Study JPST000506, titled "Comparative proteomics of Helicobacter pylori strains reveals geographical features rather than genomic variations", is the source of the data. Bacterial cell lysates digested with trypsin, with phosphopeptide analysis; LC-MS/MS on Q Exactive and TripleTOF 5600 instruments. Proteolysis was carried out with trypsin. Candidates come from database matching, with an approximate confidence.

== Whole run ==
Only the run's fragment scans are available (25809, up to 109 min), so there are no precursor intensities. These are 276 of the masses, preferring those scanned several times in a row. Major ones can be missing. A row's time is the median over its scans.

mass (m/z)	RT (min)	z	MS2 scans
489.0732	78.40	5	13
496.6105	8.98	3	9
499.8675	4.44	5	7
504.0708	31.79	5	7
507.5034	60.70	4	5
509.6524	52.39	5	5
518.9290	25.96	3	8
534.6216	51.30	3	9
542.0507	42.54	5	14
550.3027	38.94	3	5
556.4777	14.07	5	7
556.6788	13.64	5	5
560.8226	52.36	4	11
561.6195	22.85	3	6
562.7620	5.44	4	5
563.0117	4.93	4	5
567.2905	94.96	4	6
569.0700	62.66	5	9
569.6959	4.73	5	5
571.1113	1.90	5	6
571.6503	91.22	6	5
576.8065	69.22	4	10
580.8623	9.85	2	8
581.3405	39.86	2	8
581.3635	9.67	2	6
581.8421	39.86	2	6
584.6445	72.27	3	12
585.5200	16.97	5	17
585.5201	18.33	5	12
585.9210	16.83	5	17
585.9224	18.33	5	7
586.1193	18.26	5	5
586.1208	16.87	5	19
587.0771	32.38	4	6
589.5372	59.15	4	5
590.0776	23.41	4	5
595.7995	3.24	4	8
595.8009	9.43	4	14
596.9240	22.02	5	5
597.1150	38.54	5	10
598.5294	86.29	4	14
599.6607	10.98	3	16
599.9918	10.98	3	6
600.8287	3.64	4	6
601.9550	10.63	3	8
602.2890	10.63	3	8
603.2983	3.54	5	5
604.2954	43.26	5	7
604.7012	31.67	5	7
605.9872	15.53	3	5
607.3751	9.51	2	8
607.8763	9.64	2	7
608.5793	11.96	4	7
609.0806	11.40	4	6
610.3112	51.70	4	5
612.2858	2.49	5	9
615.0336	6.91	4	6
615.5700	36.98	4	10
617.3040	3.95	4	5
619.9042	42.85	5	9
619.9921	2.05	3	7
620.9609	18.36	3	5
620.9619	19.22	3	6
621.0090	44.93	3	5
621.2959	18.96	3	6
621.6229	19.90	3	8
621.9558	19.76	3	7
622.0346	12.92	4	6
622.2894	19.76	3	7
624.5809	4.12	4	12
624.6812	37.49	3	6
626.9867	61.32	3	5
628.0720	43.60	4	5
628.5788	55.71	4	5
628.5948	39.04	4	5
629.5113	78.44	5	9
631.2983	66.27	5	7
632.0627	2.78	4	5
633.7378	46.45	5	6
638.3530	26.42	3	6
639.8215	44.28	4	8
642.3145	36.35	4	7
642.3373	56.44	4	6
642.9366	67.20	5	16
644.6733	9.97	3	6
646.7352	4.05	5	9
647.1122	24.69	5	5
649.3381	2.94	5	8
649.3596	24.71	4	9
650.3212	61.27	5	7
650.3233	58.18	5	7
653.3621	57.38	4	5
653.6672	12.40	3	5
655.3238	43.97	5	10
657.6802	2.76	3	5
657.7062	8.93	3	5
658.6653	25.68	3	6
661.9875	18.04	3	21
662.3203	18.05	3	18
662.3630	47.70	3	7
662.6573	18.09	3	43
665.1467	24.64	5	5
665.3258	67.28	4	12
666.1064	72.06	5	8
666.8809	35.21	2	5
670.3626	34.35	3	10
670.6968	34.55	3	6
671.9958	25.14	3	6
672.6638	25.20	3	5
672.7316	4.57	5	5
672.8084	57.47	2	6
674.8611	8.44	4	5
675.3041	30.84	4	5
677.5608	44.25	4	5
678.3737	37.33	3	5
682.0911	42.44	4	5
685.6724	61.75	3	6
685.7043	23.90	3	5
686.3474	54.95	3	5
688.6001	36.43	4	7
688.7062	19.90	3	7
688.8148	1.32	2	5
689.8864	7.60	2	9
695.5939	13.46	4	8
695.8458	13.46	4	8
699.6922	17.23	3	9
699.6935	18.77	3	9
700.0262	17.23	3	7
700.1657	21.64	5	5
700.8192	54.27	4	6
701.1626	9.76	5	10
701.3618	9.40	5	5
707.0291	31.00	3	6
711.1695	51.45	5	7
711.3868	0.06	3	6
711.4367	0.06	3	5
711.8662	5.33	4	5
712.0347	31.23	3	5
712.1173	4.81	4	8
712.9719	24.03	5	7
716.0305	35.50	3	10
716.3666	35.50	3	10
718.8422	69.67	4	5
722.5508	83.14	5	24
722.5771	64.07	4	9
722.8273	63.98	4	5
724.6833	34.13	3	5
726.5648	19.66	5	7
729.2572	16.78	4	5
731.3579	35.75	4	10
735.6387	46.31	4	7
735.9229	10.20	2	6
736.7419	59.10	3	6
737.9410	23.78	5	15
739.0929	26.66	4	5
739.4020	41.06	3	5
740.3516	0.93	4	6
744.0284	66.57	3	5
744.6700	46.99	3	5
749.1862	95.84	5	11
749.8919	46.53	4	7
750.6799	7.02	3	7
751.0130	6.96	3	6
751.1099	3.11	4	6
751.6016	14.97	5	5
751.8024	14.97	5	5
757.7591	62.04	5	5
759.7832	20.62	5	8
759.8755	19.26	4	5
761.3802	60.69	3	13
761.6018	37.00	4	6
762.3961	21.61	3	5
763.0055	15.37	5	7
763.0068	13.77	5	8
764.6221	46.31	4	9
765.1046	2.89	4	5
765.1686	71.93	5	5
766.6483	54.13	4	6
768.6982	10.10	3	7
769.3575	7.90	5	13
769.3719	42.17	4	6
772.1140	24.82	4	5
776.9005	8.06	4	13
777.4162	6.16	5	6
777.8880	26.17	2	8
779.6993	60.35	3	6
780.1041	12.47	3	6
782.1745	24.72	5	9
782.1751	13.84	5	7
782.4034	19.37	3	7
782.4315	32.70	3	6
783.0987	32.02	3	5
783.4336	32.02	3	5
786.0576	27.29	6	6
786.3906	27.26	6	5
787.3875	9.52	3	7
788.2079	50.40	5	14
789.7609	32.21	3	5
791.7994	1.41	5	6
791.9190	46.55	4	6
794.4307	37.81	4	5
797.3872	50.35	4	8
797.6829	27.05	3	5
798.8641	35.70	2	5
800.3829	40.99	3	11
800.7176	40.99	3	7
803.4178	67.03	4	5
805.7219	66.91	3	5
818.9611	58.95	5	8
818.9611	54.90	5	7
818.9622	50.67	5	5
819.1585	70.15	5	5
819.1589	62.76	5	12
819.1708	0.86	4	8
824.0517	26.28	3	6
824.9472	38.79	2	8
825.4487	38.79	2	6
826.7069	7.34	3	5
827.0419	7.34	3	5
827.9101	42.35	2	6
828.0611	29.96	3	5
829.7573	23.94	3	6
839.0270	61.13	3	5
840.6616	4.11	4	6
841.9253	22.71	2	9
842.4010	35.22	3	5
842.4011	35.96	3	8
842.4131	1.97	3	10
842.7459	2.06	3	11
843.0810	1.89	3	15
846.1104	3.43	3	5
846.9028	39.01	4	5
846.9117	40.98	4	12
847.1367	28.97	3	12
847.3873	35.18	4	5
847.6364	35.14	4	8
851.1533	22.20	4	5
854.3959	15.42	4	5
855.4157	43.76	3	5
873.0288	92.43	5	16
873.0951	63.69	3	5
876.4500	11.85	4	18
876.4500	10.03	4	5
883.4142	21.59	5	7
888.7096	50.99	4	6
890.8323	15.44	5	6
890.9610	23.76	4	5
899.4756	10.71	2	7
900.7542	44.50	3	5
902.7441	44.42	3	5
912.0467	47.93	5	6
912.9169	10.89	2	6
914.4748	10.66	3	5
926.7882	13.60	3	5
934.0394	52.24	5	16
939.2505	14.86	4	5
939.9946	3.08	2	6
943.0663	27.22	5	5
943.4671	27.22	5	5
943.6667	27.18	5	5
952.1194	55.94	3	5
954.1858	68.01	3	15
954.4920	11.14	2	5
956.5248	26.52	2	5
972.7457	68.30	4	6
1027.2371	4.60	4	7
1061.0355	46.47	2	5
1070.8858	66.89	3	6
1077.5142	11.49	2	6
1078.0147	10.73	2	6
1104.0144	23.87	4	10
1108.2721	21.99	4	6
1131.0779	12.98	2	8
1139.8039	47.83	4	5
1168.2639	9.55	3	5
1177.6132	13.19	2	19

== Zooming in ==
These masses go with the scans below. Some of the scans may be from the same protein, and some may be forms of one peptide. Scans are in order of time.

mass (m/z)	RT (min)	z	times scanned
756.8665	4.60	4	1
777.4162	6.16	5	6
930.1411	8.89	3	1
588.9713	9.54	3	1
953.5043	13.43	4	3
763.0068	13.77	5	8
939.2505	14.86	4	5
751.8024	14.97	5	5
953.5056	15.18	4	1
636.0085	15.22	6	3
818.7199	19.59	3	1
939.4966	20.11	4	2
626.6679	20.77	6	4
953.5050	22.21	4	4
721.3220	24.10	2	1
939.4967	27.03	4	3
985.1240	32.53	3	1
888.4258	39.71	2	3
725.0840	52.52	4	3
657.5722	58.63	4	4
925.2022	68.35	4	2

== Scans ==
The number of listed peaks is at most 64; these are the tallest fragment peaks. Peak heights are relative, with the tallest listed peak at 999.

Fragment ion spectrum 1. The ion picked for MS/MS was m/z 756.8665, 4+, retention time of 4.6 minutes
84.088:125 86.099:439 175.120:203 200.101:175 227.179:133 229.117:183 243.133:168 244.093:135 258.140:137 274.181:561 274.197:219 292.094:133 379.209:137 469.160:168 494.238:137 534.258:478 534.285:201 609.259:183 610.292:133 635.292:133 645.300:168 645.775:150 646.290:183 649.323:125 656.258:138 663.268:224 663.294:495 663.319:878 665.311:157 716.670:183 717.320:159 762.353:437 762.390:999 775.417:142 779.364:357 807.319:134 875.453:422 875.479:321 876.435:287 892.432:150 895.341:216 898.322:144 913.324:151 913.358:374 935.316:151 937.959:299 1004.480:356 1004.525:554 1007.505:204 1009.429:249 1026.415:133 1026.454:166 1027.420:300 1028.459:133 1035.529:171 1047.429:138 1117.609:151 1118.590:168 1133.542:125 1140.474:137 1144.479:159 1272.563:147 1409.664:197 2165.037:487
ID: no peptide assigned

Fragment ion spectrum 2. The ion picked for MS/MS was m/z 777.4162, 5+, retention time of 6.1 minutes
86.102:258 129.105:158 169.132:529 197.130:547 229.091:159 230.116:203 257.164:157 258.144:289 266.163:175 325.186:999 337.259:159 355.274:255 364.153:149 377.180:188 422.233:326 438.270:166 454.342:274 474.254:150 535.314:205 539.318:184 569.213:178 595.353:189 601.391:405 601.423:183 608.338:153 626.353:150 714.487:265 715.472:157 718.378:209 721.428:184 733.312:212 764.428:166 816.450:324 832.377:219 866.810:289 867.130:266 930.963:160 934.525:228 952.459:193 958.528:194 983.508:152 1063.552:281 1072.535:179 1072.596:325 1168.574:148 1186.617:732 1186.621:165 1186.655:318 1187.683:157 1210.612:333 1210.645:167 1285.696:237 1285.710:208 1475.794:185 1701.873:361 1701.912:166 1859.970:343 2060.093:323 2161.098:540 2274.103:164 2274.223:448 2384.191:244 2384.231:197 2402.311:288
ID: KLIVFLNEN(+0.98)NVPVQLTSISAPEHKFEGLTQIFQK
Assignment confidence: 60%
Not ruled out: KLIVFLN(+0.98)ENNVPVQLTSISAPEHKFEGLTQIFQK, probability 30%; KLIVFLNENN(+0.98)VPVQLTSISAPEHKFEGLTQIFQK, probability 5%
Localization is not certain.
Peaks accounted for under the best match: b3-H2O(2+) = 169.132; VP internal = 197.130; y2-NH3 = 258.144; HK internal = 266.163; PVQ internal = 325.186; b3-H2O = 337.259; b3 = 355.274; y3 = 422.233; PVQL internal = 438.270; b4 = 454.342; y4 = 535.314; PVQLT internal = 539.318; PVQLTS internal = 626.353; b6 = 714.487; y6 = 764.428; y23(3+) = 866.810; y8 = 934.525; y19-NH3(2+) = 1072.535; b9 = 1072.596; b10 = 1186.655; y10 = 1210.645; b11 = 1285.710; y12 = 1475.794; y14 = 1701.912; y16 = 1859.970; y18 = 2060.093; y19 = 2161.098; y20 = 2274.223; y21-H2O = 2384.231; y21 = 2402.311

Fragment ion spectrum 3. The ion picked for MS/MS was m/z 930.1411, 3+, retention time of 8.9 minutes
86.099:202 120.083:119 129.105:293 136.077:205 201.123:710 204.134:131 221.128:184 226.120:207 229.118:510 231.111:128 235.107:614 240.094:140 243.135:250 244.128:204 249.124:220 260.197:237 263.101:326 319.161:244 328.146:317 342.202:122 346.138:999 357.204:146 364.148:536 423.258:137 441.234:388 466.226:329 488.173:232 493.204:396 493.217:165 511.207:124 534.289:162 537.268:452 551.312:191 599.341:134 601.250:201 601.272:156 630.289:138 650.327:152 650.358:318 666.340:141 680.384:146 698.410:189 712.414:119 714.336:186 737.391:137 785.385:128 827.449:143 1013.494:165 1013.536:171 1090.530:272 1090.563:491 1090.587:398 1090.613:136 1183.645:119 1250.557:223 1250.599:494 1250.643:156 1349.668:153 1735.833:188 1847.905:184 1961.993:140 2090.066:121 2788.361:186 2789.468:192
ID: DILDKIELIGNEN(+0.98)HGLYLADQYIK
Assignment confidence: 50%
Not ruled out: DILDKIELIGN(+0.98)ENHGLYLADQYIK, probability 45%
Localization is not certain.
Peaks accounted for under the best match: imm. Y = 136.077; a2 = 201.123; b2 = 229.118; y2 = 260.197; b3 = 342.202; y3 = 423.258; y4-NH3 = 534.289; y4 = 551.312; y5 = 666.340; b6 = 698.410; y6 = 737.391; b7 = 827.449; y8 = 1013.536; y10 = 1183.645; y15 = 1735.833; y17 = 1961.993

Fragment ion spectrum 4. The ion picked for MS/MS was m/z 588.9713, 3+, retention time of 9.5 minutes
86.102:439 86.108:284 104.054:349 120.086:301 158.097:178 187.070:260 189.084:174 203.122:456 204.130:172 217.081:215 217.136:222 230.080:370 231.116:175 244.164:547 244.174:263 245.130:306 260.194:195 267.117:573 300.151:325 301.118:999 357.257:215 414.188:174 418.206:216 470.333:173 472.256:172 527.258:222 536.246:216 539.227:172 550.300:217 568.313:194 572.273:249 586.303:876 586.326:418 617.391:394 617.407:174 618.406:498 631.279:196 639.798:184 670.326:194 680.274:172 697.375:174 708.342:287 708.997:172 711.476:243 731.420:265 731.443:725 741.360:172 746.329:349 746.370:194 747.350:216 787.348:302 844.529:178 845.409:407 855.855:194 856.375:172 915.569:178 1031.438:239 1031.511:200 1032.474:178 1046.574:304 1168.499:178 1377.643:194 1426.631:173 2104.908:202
ID: NDAIGTFDSLNPFILK
Assignment confidence: 98%
Not ruled out: none close
Peaks accounted for: b2 = 230.080; y2 = 260.194; b3 = 301.118; b6 = 572.273; y5 = 617.407; y6 = 731.443; y7 = 844.529; y9 = 1046.574

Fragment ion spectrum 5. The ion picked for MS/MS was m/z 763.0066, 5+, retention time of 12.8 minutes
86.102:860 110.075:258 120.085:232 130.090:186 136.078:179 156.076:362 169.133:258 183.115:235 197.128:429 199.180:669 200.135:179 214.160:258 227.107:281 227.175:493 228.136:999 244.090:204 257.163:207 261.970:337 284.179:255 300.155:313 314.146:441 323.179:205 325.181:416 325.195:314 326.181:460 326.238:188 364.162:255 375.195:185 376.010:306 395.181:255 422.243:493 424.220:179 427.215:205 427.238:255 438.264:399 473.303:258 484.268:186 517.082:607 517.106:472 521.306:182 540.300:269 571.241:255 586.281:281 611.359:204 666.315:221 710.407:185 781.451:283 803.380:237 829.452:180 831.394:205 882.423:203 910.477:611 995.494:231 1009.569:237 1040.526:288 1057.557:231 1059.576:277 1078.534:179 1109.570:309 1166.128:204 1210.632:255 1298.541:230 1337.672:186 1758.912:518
ID: LIVFLNENNVPVQLTSISAPEH(+57.02)KFEGLTQIFQK
Assignment confidence: 20%
Not ruled out: LIVFLNENNVPVQLTSISAPEHK(+57.02)FEGLTQIFQK, probability 10%; LIVFLNENNVPVQLTSISAPE(+57.02)HKFEGLTQIFQK, probability 5%; something unlisted, probability 65%
Localization is not certain.
Peaks accounted for under the best match: a2 = 199.180; b2 = 227.175; b3 = 326.238; y3 = 422.243; b4 = 473.303; b9-NH3 = 1040.526; b9 = 1057.557; y19(2+) = 1109.570; y20(2+) = 1166.128; y10 = 1210.632; y14 = 1758.912

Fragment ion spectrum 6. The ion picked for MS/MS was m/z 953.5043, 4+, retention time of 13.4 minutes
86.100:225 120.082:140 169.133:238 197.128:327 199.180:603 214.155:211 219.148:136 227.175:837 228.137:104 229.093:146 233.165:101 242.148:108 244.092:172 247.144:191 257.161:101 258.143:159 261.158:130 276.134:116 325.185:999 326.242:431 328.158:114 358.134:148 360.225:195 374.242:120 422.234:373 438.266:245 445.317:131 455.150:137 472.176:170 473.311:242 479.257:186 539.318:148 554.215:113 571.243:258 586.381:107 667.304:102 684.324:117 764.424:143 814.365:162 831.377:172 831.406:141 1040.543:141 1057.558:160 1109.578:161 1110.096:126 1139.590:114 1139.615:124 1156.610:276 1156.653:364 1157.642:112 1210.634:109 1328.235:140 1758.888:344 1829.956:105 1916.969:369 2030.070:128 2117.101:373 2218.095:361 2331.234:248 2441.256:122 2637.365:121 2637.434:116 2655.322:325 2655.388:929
ID: LIVFLNENNVPVQLTSISAPEH(+57.02)KFEGLTQIFQK
Assignment confidence: 20%
Not ruled out: LIVFLNENNVPVQLTSISAPEHK(+57.02)FEGLTQIFQK, probability 10%; LIVFLNENNVPVQLTSISAPE(+57.02)HKFEGLTQIFQK, probability 5%; something unlisted, probability 65%
Localization is not certain.
Peaks accounted for under the best match: imm. F = 120.082; VP-CO internal = 169.133; VP internal = 197.128; a2 = 199.180; QL-CO internal = 214.155; VF-CO internal = 219.148; b2 = 227.175; NN internal = 229.093; FL-CO internal = 233.165; QL internal = 242.148; NE internal = 244.092; VF internal = 247.144; y2-H2O = 257.161; y2-NH3 = 258.143; FL internal = 261.158; FQ internal = 276.134; PVQ internal = 325.185; b3 = 326.242; NNV internal = 328.158; NEN internal = 358.134; IVF internal = 360.225; y3 = 422.234; a4 = 445.317; NENN internal = 472.176; b4 = 473.311; PVQLT internal = 539.318; y6 = 764.424; b9-NH3 = 1040.543; b9 = 1057.558; y19(2+) = 1109.578; b10-NH3 = 1139.615; b10 = 1156.653; y10 = 1210.634; y23(2+) = 1328.235; y14 = 1758.888; y15 = 1829.956; y16 = 1916.969; y17 = 2030.070; y18 = 2117.101; y20 = 2331.234; y21-H2O = 2441.256; y23-H2O = 2637.434; y23 = 2655.388

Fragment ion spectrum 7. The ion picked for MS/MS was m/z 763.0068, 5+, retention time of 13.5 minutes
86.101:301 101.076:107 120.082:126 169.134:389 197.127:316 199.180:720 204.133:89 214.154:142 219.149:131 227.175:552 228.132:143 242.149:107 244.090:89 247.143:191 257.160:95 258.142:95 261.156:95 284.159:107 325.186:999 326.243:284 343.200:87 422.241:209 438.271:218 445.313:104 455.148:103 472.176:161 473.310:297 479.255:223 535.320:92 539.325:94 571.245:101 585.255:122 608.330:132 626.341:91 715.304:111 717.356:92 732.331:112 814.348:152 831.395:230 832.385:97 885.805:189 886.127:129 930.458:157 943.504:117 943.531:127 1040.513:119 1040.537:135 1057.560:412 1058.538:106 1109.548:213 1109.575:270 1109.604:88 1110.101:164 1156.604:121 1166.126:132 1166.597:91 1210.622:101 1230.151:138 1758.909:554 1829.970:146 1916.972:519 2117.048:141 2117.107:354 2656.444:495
ID: LIVFLNENNVPVQLTSISAPEH(+57.02)KFEGLTQIFQK
Assignment confidence: 20%
Not ruled out: LIVFLNENNVPVQLTSISAPEHK(+57.02)FEGLTQIFQK, probability 10%; LIVFLNENNVPVQLTSISAPE(+57.02)HKFEGLTQIFQK, probability 5%; something unlisted, probability 65%
Localization is not certain.
Peaks accounted for under the best match: imm. F = 120.082; VP-CO internal = 169.134; VP internal = 197.127; a2 = 199.180; QL-CO internal = 214.154; VF-CO internal = 219.149; b2 = 227.175; LN internal = 228.132; QL internal = 242.149; NE internal = 244.090; VF internal = 247.143; y2-H2O = 257.160; y2-NH3 = 258.142; FL internal = 261.156; PVQ internal = 325.186; b3 = 326.243; y3 = 422.241; PVQL internal = 438.271; a4 = 445.313; NENN internal = 472.176; b4 = 473.310; y4 = 535.320; y23(3+) = 885.805; b8 = 943.531; b9-NH3 = 1040.537; b9 = 1057.560; y19(2+) = 1109.575; y20(2+) = 1166.126; y21(2+) = 1230.151; y14 = 1758.909; y15 = 1829.970; y16 = 1916.972; y18 = 2117.107

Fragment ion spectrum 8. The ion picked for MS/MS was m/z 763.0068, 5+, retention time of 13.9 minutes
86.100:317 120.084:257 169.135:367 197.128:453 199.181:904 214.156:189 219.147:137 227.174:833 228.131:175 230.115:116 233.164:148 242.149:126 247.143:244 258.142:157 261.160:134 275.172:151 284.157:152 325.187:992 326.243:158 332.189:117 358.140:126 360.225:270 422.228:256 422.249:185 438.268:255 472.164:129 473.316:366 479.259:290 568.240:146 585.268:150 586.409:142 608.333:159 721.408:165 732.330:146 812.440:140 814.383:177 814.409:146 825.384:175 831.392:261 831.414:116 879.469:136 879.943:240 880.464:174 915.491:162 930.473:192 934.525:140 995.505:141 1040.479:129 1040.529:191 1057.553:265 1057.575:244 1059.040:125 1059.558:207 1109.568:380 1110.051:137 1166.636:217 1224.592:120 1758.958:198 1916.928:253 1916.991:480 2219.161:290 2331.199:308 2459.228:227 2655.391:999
ID: LIVFLNENNVPVQLTSISAPEH(+57.02)KFEGLTQIFQK
Assignment confidence: 20%
Not ruled out: LIVFLNENNVPVQLTSISAPEHK(+57.02)FEGLTQIFQK, probability 5%; LIVFLNENNVPVQLTSISAPEHKFE(+57.02)GLTQIFQK, probability 5%; LIVFLNENNVPVQLTSISAPE(+57.02)HKFEGLTQIFQK, probability 5%; something unlisted, probability 65%
Localization is not certain.
Peaks accounted for under the best match: a2 = 199.181; b2 = 227.174; y2-NH3 = 258.142; y2 = 275.172; b3 = 326.243; y5(2+) = 332.189; IVF internal = 360.225; y3 = 422.228; PVQL internal = 438.268; b4 = 473.316; b7-NH3 = 812.440; PEH(+57.02)KFE internal = 825.384; y13(2+) = 831.414; y14(2+) = 879.943; y15(2+) = 915.491; y8 = 934.525; b9-NH3 = 1040.529; b9 = 1057.575; y18(2+) = 1059.040; y19(2+) = 1109.568; y16 = 1916.991; y20 = 2331.199; y21 = 2459.228; y23 = 2655.391

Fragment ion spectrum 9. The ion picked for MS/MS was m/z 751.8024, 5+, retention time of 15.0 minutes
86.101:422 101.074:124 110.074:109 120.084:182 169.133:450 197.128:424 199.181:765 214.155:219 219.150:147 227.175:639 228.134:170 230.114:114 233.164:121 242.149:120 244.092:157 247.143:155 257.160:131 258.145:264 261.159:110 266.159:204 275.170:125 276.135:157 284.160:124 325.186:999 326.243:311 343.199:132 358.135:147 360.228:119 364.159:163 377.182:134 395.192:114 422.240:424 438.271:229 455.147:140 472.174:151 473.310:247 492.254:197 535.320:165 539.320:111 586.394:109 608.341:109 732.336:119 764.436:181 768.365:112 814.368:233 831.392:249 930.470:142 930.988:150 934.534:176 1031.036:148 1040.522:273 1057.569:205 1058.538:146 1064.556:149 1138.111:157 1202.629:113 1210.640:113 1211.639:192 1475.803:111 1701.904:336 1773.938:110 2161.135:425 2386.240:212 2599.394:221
ID: LIVFLNENNVPVQLTSISAPEHKFEGLTQIFQK via the M+1 peak
Assignment confidence: 55%
Not ruled out: something unlisted, probability 45%
Peaks accounted for: imm. H = 110.074; imm. F = 120.084; a2 = 199.181; b2 = 227.175; y2-H2O = 257.160; y2-NH3 = 258.145; y2 = 275.170; PVQ internal = 325.186; b3 = 326.243; QLT internal = 343.199; NEN internal = 358.135; IVF internal = 360.228; PEH internal = 364.159; y3 = 422.240; PVQL internal = 438.271; b4 = 473.310; PEHK internal = 492.254; y4 = 535.320; PVQLT internal = 539.320; b5 = 586.394; y6 = 764.436; PEHKFE internal = 768.365; y16(2+) = 930.470; y8 = 934.534; b9-NH3 = 1040.522; b9 = 1057.569; y10 = 1210.640; y10 M+1 = 1211.639; y12 = 1475.803; y14 = 1701.904; y19 = 2161.135

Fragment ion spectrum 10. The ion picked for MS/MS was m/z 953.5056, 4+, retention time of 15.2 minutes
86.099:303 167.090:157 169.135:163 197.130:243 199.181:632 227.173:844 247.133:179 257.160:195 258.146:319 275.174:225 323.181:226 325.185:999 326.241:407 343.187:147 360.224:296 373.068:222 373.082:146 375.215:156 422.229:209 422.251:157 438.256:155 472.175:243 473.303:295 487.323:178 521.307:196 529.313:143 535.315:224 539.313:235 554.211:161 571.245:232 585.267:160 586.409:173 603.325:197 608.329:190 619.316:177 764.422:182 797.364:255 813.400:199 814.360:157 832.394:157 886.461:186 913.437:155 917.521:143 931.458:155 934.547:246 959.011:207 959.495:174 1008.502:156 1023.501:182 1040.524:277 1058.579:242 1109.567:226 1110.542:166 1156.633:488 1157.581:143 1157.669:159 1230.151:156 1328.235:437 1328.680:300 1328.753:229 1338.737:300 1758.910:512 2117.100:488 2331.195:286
ID: LIVFLNENNVPVQLTSISAPEH(+57.02)KFEGLTQIFQK
Assignment confidence: 30%
Not ruled out: LIVFLNENNVPVQLTSISAPE(+57.02)HKFEGLTQIFQK, probability 10%; something unlisted, probability 60%
Localization is not certain.
Peaks accounted for under the best match: imm. L/I = 86.099; VP-CO internal = 169.135; VP internal = 197.130; a2 = 199.181; b2 = 227.173; y2-H2O = 257.160; y2-NH3 = 258.146; y2 = 275.174; H(+57.02)K internal = 323.181; PVQ internal = 325.185; b3 = 326.241; IVF internal = 360.224; NENN internal = 472.175; b4 = 473.303; y4 = 535.315; PVQLT internal = 539.313; y6 = 764.422; y8-NH3 = 917.521; y8 = 934.547; y16(2+) = 959.011; b9-NH3 = 1040.524; y19(2+) = 1109.567; b10 = 1156.633; y21(2+) = 1230.151; y23(2+) = 1328.235; y11 = 1338.737; y14 = 1758.910; y18 = 2117.100; y20 = 2331.195

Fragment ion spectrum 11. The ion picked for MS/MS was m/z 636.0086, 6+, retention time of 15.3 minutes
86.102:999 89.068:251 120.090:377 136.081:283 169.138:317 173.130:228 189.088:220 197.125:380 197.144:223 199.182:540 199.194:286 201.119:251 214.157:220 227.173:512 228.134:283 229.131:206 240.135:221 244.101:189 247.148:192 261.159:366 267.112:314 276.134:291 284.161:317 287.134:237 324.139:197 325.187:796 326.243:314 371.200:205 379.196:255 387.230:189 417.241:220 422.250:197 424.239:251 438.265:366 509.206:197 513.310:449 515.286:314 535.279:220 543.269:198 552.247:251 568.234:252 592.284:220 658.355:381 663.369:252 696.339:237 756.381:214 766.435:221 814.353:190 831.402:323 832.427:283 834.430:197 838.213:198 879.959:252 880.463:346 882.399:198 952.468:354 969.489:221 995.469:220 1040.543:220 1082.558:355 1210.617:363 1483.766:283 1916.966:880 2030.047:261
ID: LIVFLNENNVPVQLTSISAPEH(+57.02)KFEGLTQIFQK
Assignment confidence: 20%
Not ruled out: LIVFLNENNVPVQLTSISAPEHK(+57.02)FEGLTQIFQK, probability 10%; LIVFLNENNVPVQLTSISAPE(+57.02)HKFEGLTQIFQK, probability 5%; something unlisted, probability 65%
Localization is not certain.
Peaks accounted for under the best match: a2 = 199.182; b2 = 227.173; b3 = 326.243; y5 = 663.369; y14(2+) = 879.959; y14(2+) M+1 = 880.463; b9-NH3 = 1040.543; y10 = 1210.617; y16 = 1916.966; y17 = 2030.047

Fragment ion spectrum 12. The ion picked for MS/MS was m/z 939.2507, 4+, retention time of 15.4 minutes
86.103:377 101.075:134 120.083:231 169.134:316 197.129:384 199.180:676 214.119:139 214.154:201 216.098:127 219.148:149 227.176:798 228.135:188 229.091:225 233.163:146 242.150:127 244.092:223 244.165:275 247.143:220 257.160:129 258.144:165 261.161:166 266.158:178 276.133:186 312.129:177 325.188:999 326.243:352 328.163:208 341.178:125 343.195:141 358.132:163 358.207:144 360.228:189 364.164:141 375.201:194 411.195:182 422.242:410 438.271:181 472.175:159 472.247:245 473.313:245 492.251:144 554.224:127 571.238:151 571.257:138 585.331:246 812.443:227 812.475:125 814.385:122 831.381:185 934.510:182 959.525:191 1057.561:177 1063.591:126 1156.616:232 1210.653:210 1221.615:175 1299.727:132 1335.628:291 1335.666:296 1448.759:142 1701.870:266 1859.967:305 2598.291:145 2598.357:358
ID: LIVFLNENNVPVQLTSISAPEHKFEGLTQIFQK
Assignment confidence: 90%
Not ruled out: none close
Peaks accounted for: imm. F = 120.083; a2 = 199.180; b2 = 227.176; y2-H2O = 257.160; y2-NH3 = 258.144; PVQ internal = 325.188; b3 = 326.243; NNV internal = 328.163; IVF internal = 360.228; PEH internal = 364.164; FLN internal = 375.201; y3 = 422.242; PVQL internal = 438.271; b4 = 473.313; b7-NH3 = 812.443; b9 = 1057.561; y9 = 1063.591; b10 = 1156.616; y10 = 1210.653; y14 = 1701.870; y16 = 1859.967; y23 = 2598.357

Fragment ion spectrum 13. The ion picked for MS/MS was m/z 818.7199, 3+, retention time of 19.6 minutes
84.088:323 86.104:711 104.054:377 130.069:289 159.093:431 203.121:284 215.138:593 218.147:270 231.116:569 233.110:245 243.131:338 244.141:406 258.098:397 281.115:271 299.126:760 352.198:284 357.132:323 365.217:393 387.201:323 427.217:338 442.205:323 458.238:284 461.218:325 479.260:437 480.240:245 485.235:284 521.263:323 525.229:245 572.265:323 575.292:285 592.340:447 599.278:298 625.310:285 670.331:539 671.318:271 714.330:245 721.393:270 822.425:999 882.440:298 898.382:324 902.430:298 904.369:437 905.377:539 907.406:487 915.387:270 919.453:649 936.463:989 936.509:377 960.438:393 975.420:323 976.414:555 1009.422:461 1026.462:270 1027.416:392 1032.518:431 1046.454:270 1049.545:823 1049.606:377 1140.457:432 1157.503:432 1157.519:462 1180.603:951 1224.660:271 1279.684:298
ID: LENQNASWTMVMLNTEINFAK
Assignment confidence: 99%
Not ruled out: none close
Peaks accounted for: imm. M = 104.054; imm. W = 159.093; a2 = 215.138; y2 = 218.147; b2 = 243.131; y6-H2O(2+) = 352.198; y3 = 365.217; VMLN internal = 458.238; y4 = 479.260; b4 = 485.235; y5 = 592.340; b5 = 599.278; y6 = 721.393; y7 = 822.425; y8-NH3 = 919.453; y8 = 936.463; b9-H2O = 1026.462; y9-NH3 = 1032.518; y9 = 1049.545; b10-H2O = 1157.503; y10 = 1180.603; y11 = 1279.684

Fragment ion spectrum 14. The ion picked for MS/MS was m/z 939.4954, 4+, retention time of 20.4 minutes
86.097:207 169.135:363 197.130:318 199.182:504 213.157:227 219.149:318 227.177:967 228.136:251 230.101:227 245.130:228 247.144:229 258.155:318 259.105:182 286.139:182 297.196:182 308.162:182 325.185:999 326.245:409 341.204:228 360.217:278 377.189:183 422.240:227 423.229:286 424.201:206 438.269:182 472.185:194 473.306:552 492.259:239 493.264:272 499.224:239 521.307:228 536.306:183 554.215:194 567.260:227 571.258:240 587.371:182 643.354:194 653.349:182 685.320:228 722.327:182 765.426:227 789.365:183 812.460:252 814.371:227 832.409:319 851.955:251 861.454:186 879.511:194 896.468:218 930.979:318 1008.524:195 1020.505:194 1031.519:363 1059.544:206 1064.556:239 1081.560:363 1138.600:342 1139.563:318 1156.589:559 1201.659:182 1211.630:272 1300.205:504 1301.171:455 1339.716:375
Compared with scan 12, this peptide measures about 0.98 Da heavier. Recurring here: that scan's b2, b3 and b4. Moved by the same mass: that scan's y3 to 423.229, y9 to 1064.556, y10 to 1211.630.
ID: LIVFLNENNVPVQLTSISAPEHKFEGLTQIFQ(+0.98)K
Assignment confidence: 65%
Not ruled out: LIVFLNENNVPVQLTSISAPEHKFEGLTQ(+0.98)IFQK, probability 20%; something unlisted, probability 15%
Localization is not certain.
Peaks accounted for under the best match: imm. L/I = 86.097; a2 = 199.182; b2 = 227.177; PVQ internal = 325.185; b3 = 326.245; y3 = 423.229; PVQL internal = 438.269; b4 = 473.306; PEHK internal = 492.259; y4 = 536.306; y6 = 765.426; b7-NH3 = 812.460; y14(2+) = 851.955; y16(2+) = 930.979; y9 = 1064.556; y19(2+) = 1081.560; y10 = 1211.630; y23(2+) = 1300.205; y11 = 1339.716

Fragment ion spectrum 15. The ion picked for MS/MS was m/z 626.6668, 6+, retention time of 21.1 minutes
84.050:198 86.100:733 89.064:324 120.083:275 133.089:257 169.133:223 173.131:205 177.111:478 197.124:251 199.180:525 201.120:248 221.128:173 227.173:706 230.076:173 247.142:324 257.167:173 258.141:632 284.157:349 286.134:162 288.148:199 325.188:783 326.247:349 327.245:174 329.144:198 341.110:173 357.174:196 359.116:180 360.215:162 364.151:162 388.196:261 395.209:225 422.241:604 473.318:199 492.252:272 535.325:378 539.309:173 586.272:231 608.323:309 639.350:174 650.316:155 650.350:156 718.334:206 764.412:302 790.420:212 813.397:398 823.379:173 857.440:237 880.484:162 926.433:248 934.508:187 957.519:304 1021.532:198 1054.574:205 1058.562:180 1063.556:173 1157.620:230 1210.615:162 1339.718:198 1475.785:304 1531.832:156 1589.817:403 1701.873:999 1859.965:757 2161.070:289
ID: LIVFLNENN(+0.98)VPVQLTSISAPEHKFEGLTQIFQK
Assignment confidence: 30%
Not ruled out: LIVFLNEN(+0.98)NVPVQLTSISAPEHKFEGLTQIFQK, probability 30%; LIVFLN(+0.98)ENNVPVQLTSISAPEHKFEGLTQIFQK, probability 30%
Localization is not certain.
Peaks accounted for under the best match: imm. F = 120.083; a2 = 199.180; b2 = 227.173; y2-NH3 = 258.141; PVQ internal = 325.188; b3 = 326.247; NN(+0.98)V internal = 329.144; LNE internal = 357.174; y3 = 422.241; b4 = 473.318; y4 = 535.325; y18-H2O(2+) = 1021.532; b9 = 1058.562; b10 = 1157.620; y12 = 1475.785; y14 = 1701.873; y16 = 1859.965

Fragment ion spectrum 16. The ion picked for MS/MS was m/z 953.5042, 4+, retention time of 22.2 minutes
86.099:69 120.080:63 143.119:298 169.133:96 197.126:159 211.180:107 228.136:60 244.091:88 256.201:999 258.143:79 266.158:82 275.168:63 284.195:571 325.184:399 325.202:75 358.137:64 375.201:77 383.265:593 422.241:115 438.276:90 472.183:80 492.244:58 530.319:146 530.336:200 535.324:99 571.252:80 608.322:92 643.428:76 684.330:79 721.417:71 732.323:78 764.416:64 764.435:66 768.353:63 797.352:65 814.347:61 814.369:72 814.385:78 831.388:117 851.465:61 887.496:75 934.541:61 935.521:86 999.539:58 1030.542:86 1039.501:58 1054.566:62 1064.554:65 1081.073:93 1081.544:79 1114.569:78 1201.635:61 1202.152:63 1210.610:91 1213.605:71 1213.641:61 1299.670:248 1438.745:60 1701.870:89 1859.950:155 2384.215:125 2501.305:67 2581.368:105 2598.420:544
Against scan 12, this peptide measures about 57.01 Da heavier. Shared peaks include that scan's y3, y14 and y16. Shifted by that mass: scan 12's b2 to 284.195, b3 to 383.265, b4 to 530.336, b9 to 1114.569, b10 to 1213.641.
ID: (+57.02)-LIVFLNENNVPVQLTSISAPEHKFEGLTQIFQK
Assignment confidence: 75%
Not ruled out: something unlisted, probability 25%
Peaks accounted for: imm. L/I = 86.099; imm. F = 120.080; a1 = 143.119; VP-CO internal = 169.133; VP internal = 197.126; LN internal = 228.136; NE internal = 244.091; a2 = 256.201; y2-NH3 = 258.143; y2 = 275.168; b2 = 284.195; NEN internal = 358.137; FLN internal = 375.201; b3 = 383.265; y3 = 422.241; b4 = 530.336; y4 = 535.324; b5 = 643.428; y6 = 764.435; y14(2+) = 851.465; y8 = 934.541; y18(2+) = 1030.542; y19(2+) = 1081.073; b9 = 1114.569; y21(2+) = 1201.635; b10 = 1213.641; y14 = 1701.870; y16 = 1859.950; y21-H2O = 2384.215; y22 = 2501.305; y23-NH3 = 2581.368; y23 = 2598.420

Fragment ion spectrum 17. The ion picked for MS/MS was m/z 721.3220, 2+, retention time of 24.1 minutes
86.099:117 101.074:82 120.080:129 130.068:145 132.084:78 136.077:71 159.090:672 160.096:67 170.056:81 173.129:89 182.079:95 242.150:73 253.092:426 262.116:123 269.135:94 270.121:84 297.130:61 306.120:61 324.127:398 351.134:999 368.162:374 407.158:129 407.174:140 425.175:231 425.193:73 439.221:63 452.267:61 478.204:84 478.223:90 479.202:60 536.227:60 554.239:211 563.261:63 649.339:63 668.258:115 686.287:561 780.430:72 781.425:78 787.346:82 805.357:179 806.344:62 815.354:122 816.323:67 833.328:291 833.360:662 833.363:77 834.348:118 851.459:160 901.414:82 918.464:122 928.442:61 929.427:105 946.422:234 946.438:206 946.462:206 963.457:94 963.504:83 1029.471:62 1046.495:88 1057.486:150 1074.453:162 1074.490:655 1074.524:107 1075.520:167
ID: DHATFNFLQWY
Assignment confidence: 99%
Not ruled out: none close
Peaks accounted for: imm. L/I = 86.099; imm. F = 120.080; imm. Y = 136.077; imm. W = 159.090; imm. W M+1 = 160.096; y1 = 182.079; LQ internal = 242.150; b2 = 253.092; FN internal = 262.116; b3-H2O = 306.120; b3 = 324.127; y2 = 368.162; b4-H2O = 407.174; b4 = 425.175; y3-H2O = 478.204; y3-NH3 = 479.202; b5-H2O = 554.239; b6 = 686.287; a7 = 805.357; b7-H2O = 815.354; b7-NH3 = 816.323; b7 = 833.360; b8-H2O = 928.442; b8-NH3 = 929.427; b8 = 946.438; a9 = 1046.495; b9-NH3 = 1057.486; b9 = 1074.490

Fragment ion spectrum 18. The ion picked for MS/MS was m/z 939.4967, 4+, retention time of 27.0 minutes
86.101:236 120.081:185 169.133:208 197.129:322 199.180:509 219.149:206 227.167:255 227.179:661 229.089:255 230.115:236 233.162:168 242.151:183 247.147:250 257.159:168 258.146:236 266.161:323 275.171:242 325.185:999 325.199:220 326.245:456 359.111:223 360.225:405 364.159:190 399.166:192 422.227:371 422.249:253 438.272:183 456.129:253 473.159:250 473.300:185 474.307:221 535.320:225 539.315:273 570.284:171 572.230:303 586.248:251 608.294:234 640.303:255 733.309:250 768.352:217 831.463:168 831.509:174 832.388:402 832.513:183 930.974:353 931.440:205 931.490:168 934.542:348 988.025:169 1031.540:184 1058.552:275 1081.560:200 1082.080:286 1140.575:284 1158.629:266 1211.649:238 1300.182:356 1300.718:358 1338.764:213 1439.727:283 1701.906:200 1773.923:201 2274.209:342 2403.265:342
ID: unidentified

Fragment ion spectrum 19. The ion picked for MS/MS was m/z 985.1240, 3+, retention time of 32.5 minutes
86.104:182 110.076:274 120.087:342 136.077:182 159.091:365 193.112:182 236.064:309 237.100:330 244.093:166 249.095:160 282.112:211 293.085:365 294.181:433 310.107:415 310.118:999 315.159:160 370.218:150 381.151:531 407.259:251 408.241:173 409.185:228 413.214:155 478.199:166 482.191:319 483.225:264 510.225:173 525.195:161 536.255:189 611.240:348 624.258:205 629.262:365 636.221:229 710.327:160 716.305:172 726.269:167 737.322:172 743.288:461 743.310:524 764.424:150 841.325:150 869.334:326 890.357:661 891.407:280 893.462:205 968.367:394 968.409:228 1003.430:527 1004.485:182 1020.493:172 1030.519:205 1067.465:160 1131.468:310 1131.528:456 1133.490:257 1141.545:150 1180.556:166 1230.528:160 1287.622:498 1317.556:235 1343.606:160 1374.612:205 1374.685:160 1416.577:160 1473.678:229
ID: (+57.02)-DHATFNFLQWYVSEQHEEEVLFK
Assignment confidence: 55%
Not ruled out: DH(+57.02)ATFNFLQWYVSEQHEEEVLFK, probability 15%; something unlisted, probability 30%
Localization is not certain.
Peaks accounted for under the best match: imm. Y = 136.077; imm. W = 159.091; y2 = 294.181; b2 = 310.118; b3 = 381.151; y3 = 407.259; FNF internal = 409.185; b4 = 482.191; HEEE internal = 525.195; b5 = 629.262; b6 = 743.310; y6 = 764.424; y7 = 893.462; y8 = 1030.519; b9 = 1131.528; y9-NH3 = 1141.545; y10 = 1287.622

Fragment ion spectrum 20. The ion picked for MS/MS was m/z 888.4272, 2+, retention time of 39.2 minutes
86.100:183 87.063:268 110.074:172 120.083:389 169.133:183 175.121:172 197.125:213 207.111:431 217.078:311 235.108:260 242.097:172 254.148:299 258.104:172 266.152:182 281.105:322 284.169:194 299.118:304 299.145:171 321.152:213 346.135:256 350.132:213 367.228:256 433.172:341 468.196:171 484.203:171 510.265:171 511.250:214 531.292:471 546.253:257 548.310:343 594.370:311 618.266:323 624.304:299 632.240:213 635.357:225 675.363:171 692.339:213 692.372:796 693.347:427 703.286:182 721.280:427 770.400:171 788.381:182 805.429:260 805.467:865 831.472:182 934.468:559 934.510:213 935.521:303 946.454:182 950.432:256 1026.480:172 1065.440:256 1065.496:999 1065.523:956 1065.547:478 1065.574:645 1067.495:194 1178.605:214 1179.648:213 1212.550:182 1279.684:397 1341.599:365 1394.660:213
ID: FSFDTIMELGSPIYR
Assignment confidence: 50%
Not ruled out: FSFDTIMELGSPLYR, probability 50%
These differ only by I and L, which have the same mass.
Peaks accounted for under the best match: imm. F = 120.083; y1 = 175.121; a2 = 207.111; b2 = 235.108; y2-NH3 = 321.152; y4-NH3 = 531.292; y4 = 548.310; y5 = 635.357; y6-NH3 = 675.363; y6 = 692.372; y7 = 805.467; y8 = 934.510; y9 = 1065.547; y10 = 1178.605; y11 = 1279.684

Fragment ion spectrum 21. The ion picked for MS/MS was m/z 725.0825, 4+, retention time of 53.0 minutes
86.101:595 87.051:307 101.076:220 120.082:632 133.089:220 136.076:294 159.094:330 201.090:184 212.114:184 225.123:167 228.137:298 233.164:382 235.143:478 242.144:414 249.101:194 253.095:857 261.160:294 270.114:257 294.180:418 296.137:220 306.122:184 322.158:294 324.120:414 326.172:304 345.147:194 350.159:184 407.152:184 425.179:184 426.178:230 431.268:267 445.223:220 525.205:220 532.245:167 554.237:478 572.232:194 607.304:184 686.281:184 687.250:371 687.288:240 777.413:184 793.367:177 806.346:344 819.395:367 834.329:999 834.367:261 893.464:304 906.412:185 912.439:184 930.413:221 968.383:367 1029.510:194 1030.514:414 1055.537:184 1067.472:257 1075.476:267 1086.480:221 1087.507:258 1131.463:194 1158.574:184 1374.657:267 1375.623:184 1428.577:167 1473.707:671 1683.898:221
ID: DHATFN(+0.98)FLQWYVSEQHEEEVLFK
Assignment confidence: 55%
Not ruled out: DHATFNFLQ(+0.98)WYVSEQHEEEVLFK, probability 15%; something unlisted, probability 30%
Localization is not certain.
Peaks accounted for under the best match: imm. F = 120.082; imm. Y = 136.076; imm. W = 159.094; b2 = 253.095; y2 = 294.180; a3 = 296.137; b3-H2O = 306.122; b4 = 425.179; b5-H2O = 554.237; a7 = 806.346; b7 = 834.329; y7 = 893.464; b8-NH3 = 930.413; y8 = 1030.514; b17(2+) = 1067.472; b9 = 1075.476; y9 = 1158.574; y11 = 1374.657; y12 = 1473.707

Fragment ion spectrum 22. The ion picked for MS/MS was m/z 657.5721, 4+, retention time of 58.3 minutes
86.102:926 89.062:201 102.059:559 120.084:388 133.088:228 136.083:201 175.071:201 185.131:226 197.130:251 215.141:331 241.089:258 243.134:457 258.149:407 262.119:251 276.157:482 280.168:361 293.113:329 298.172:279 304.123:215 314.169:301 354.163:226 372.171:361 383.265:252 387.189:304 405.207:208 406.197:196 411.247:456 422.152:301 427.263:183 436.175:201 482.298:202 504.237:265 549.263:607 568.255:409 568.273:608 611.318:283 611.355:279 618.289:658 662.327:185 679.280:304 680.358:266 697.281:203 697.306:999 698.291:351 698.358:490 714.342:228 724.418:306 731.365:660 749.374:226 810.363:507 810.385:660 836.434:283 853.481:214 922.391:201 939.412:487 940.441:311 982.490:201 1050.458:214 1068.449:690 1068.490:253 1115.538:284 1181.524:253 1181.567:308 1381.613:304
ID: SSFNISLSPSLLAEIEEIEYEEK
Assignment confidence: 99%
Not ruled out: none close
Peaks accounted for: imm. F = 120.084; b2 = 175.071; y2-H2O = 258.149; y2 = 276.157; LSP internal = 298.172; b3-H2O = 304.123; LAE internal = 314.169; y3-H2O = 387.189; IEY internal = 406.197; EYE internal = 422.152; b4 = 436.175; PSLLA internal = 482.298; b5 = 549.263; y4 = 568.255; b6-H2O = 618.289; y5-H2O = 679.280; y5 = 697.306; b7-H2O = 731.365; b7 = 749.374; y6 = 810.385; y7-NH3 = 922.391; y7 = 939.412; y8-H2O = 1050.458; y8 = 1068.490; y9 = 1181.567; y11 = 1381.613

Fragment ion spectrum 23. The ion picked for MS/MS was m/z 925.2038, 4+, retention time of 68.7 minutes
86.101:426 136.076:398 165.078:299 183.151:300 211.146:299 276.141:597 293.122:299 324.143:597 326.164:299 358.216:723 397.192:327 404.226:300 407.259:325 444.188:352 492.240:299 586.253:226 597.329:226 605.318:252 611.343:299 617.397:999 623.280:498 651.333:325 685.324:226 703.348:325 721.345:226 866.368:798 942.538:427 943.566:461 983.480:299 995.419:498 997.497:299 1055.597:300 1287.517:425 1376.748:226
ID: HWVEAQDEYENLFC(+57.02)VVNSHAITLPIDPLFLK
Assignment confidence: 60%
Not ruled out: something unlisted, probability 40%
Peaks accounted for: imm. Y = 136.076; b2 = 324.143; y3 = 407.259; y5 = 617.397; b5 = 623.280; b7 = 866.368; b8 = 995.419; b10 = 1287.517

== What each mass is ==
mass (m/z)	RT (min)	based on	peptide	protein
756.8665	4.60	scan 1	unassigned	-
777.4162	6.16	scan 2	KLIVFLNEN(+0.98)NVPVQLTSISAPEHKFEGLTQIFQK (site uncertain)	Ferritin (A0A0J8H1R0)
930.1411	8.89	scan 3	DILDKIELIGNEN(+0.98)HGLYLADQYIK (site uncertain)	Ferritin (A0A0J8H1R0)
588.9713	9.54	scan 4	NDAIGTFDSLNPFILK	ABC transporter substrate-binding protein (A0AB37UZZ7)
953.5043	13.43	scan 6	LIVFLNENNVPVQLTSISAPEH(+57.02)KFEGLTQIFQK (only a guess)	Ferritin (A0A0J8H1R0), if the peptide is right
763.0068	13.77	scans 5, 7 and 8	LIVFLNENNVPVQLTSISAPEH(+57.02)KFEGLTQIFQK (only a guess)	Ferritin (A0A0J8H1R0), if the peptide is right
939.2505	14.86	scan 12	LIVFLNENNVPVQLTSISAPEHKFEGLTQIFQK	Ferritin (A0A0J8H1R0)
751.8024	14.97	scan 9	LIVFLNENNVPVQLTSISAPEHKFEGLTQIFQK via the M+1 peak (uncertain)	Ferritin (A0A0J8H1R0), if the peptide is right
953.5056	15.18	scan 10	LIVFLNENNVPVQLTSISAPEH(+57.02)KFEGLTQIFQK (only a guess)	Ferritin (A0A0J8H1R0), if the peptide is right
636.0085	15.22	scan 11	LIVFLNENNVPVQLTSISAPEH(+57.02)KFEGLTQIFQK (only a guess)	Ferritin (A0A0J8H1R0), if the peptide is right
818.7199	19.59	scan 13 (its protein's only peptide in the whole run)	LENQNASWTMVMLNTEINFAK	Catalase-related peroxidase (A0A7K1P2E8) (rests on one peptide)
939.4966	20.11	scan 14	LIVFLNENNVPVQLTSISAPEHKFEGLTQIFQ(+0.98)K (site uncertain)	Ferritin (A0A0J8H1R0)
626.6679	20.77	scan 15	LIVFLNENN(+0.98)VPVQLTSISAPEHKFEGLTQIFQK (site uncertain)	Ferritin (A0A0J8H1R0)
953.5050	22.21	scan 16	(+57.02)-LIVFLNENNVPVQLTSISAPEHKFEGLTQIFQK (uncertain)	Ferritin (A0A0J8H1R0), if the peptide is right
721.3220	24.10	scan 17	DHATFNFLQWY	Ferritin (A0A0J8H1R0)
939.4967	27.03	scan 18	unassigned	-
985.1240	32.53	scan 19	(+57.02)-DHATFNFLQWYVSEQHEEEVLFK (uncertain)	Ferritin (A0A0J8H1R0), if the peptide is right
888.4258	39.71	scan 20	FSFDTIMELGSPIYR (I or L uncertain)	ABC transporter substrate-binding protein (A0AB37UZZ7)
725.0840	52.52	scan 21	DHATFN(+0.98)FLQWYVSEQHEEEVLFK (uncertain)	Ferritin (A0A0J8H1R0), if the peptide is right
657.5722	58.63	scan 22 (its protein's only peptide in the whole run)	SSFNISLSPSLLAEIEEIEYEEK	Ribbon-helix-helix protein, CopG family (A0A1V3A560) (rests on one peptide)
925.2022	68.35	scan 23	HWVEAQDEYENLFC(+57.02)VVNSHAITLPIDPLFLK (uncertain)	a variant or close relative of trpS, if the peptide is right

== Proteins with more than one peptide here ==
- Scans 2, 3, 12, 14, 15 and 17: 4 peptides of Ferritin (BB432_03025, A0A0J8H1R0). These scans cover residues 56-89, 113-123 and 136-159 of its 167 residues. Scans 5, 6, 7, 8, 9, 10, 11, 16, 19 and 21 may belong here too.
- Scans 4 and 20: 2 peptides of ABC transporter substrate-binding protein (EC547_04330, A0AB37UZZ7). These scans cover residues 52-67 and 132-146 of its 595 residues.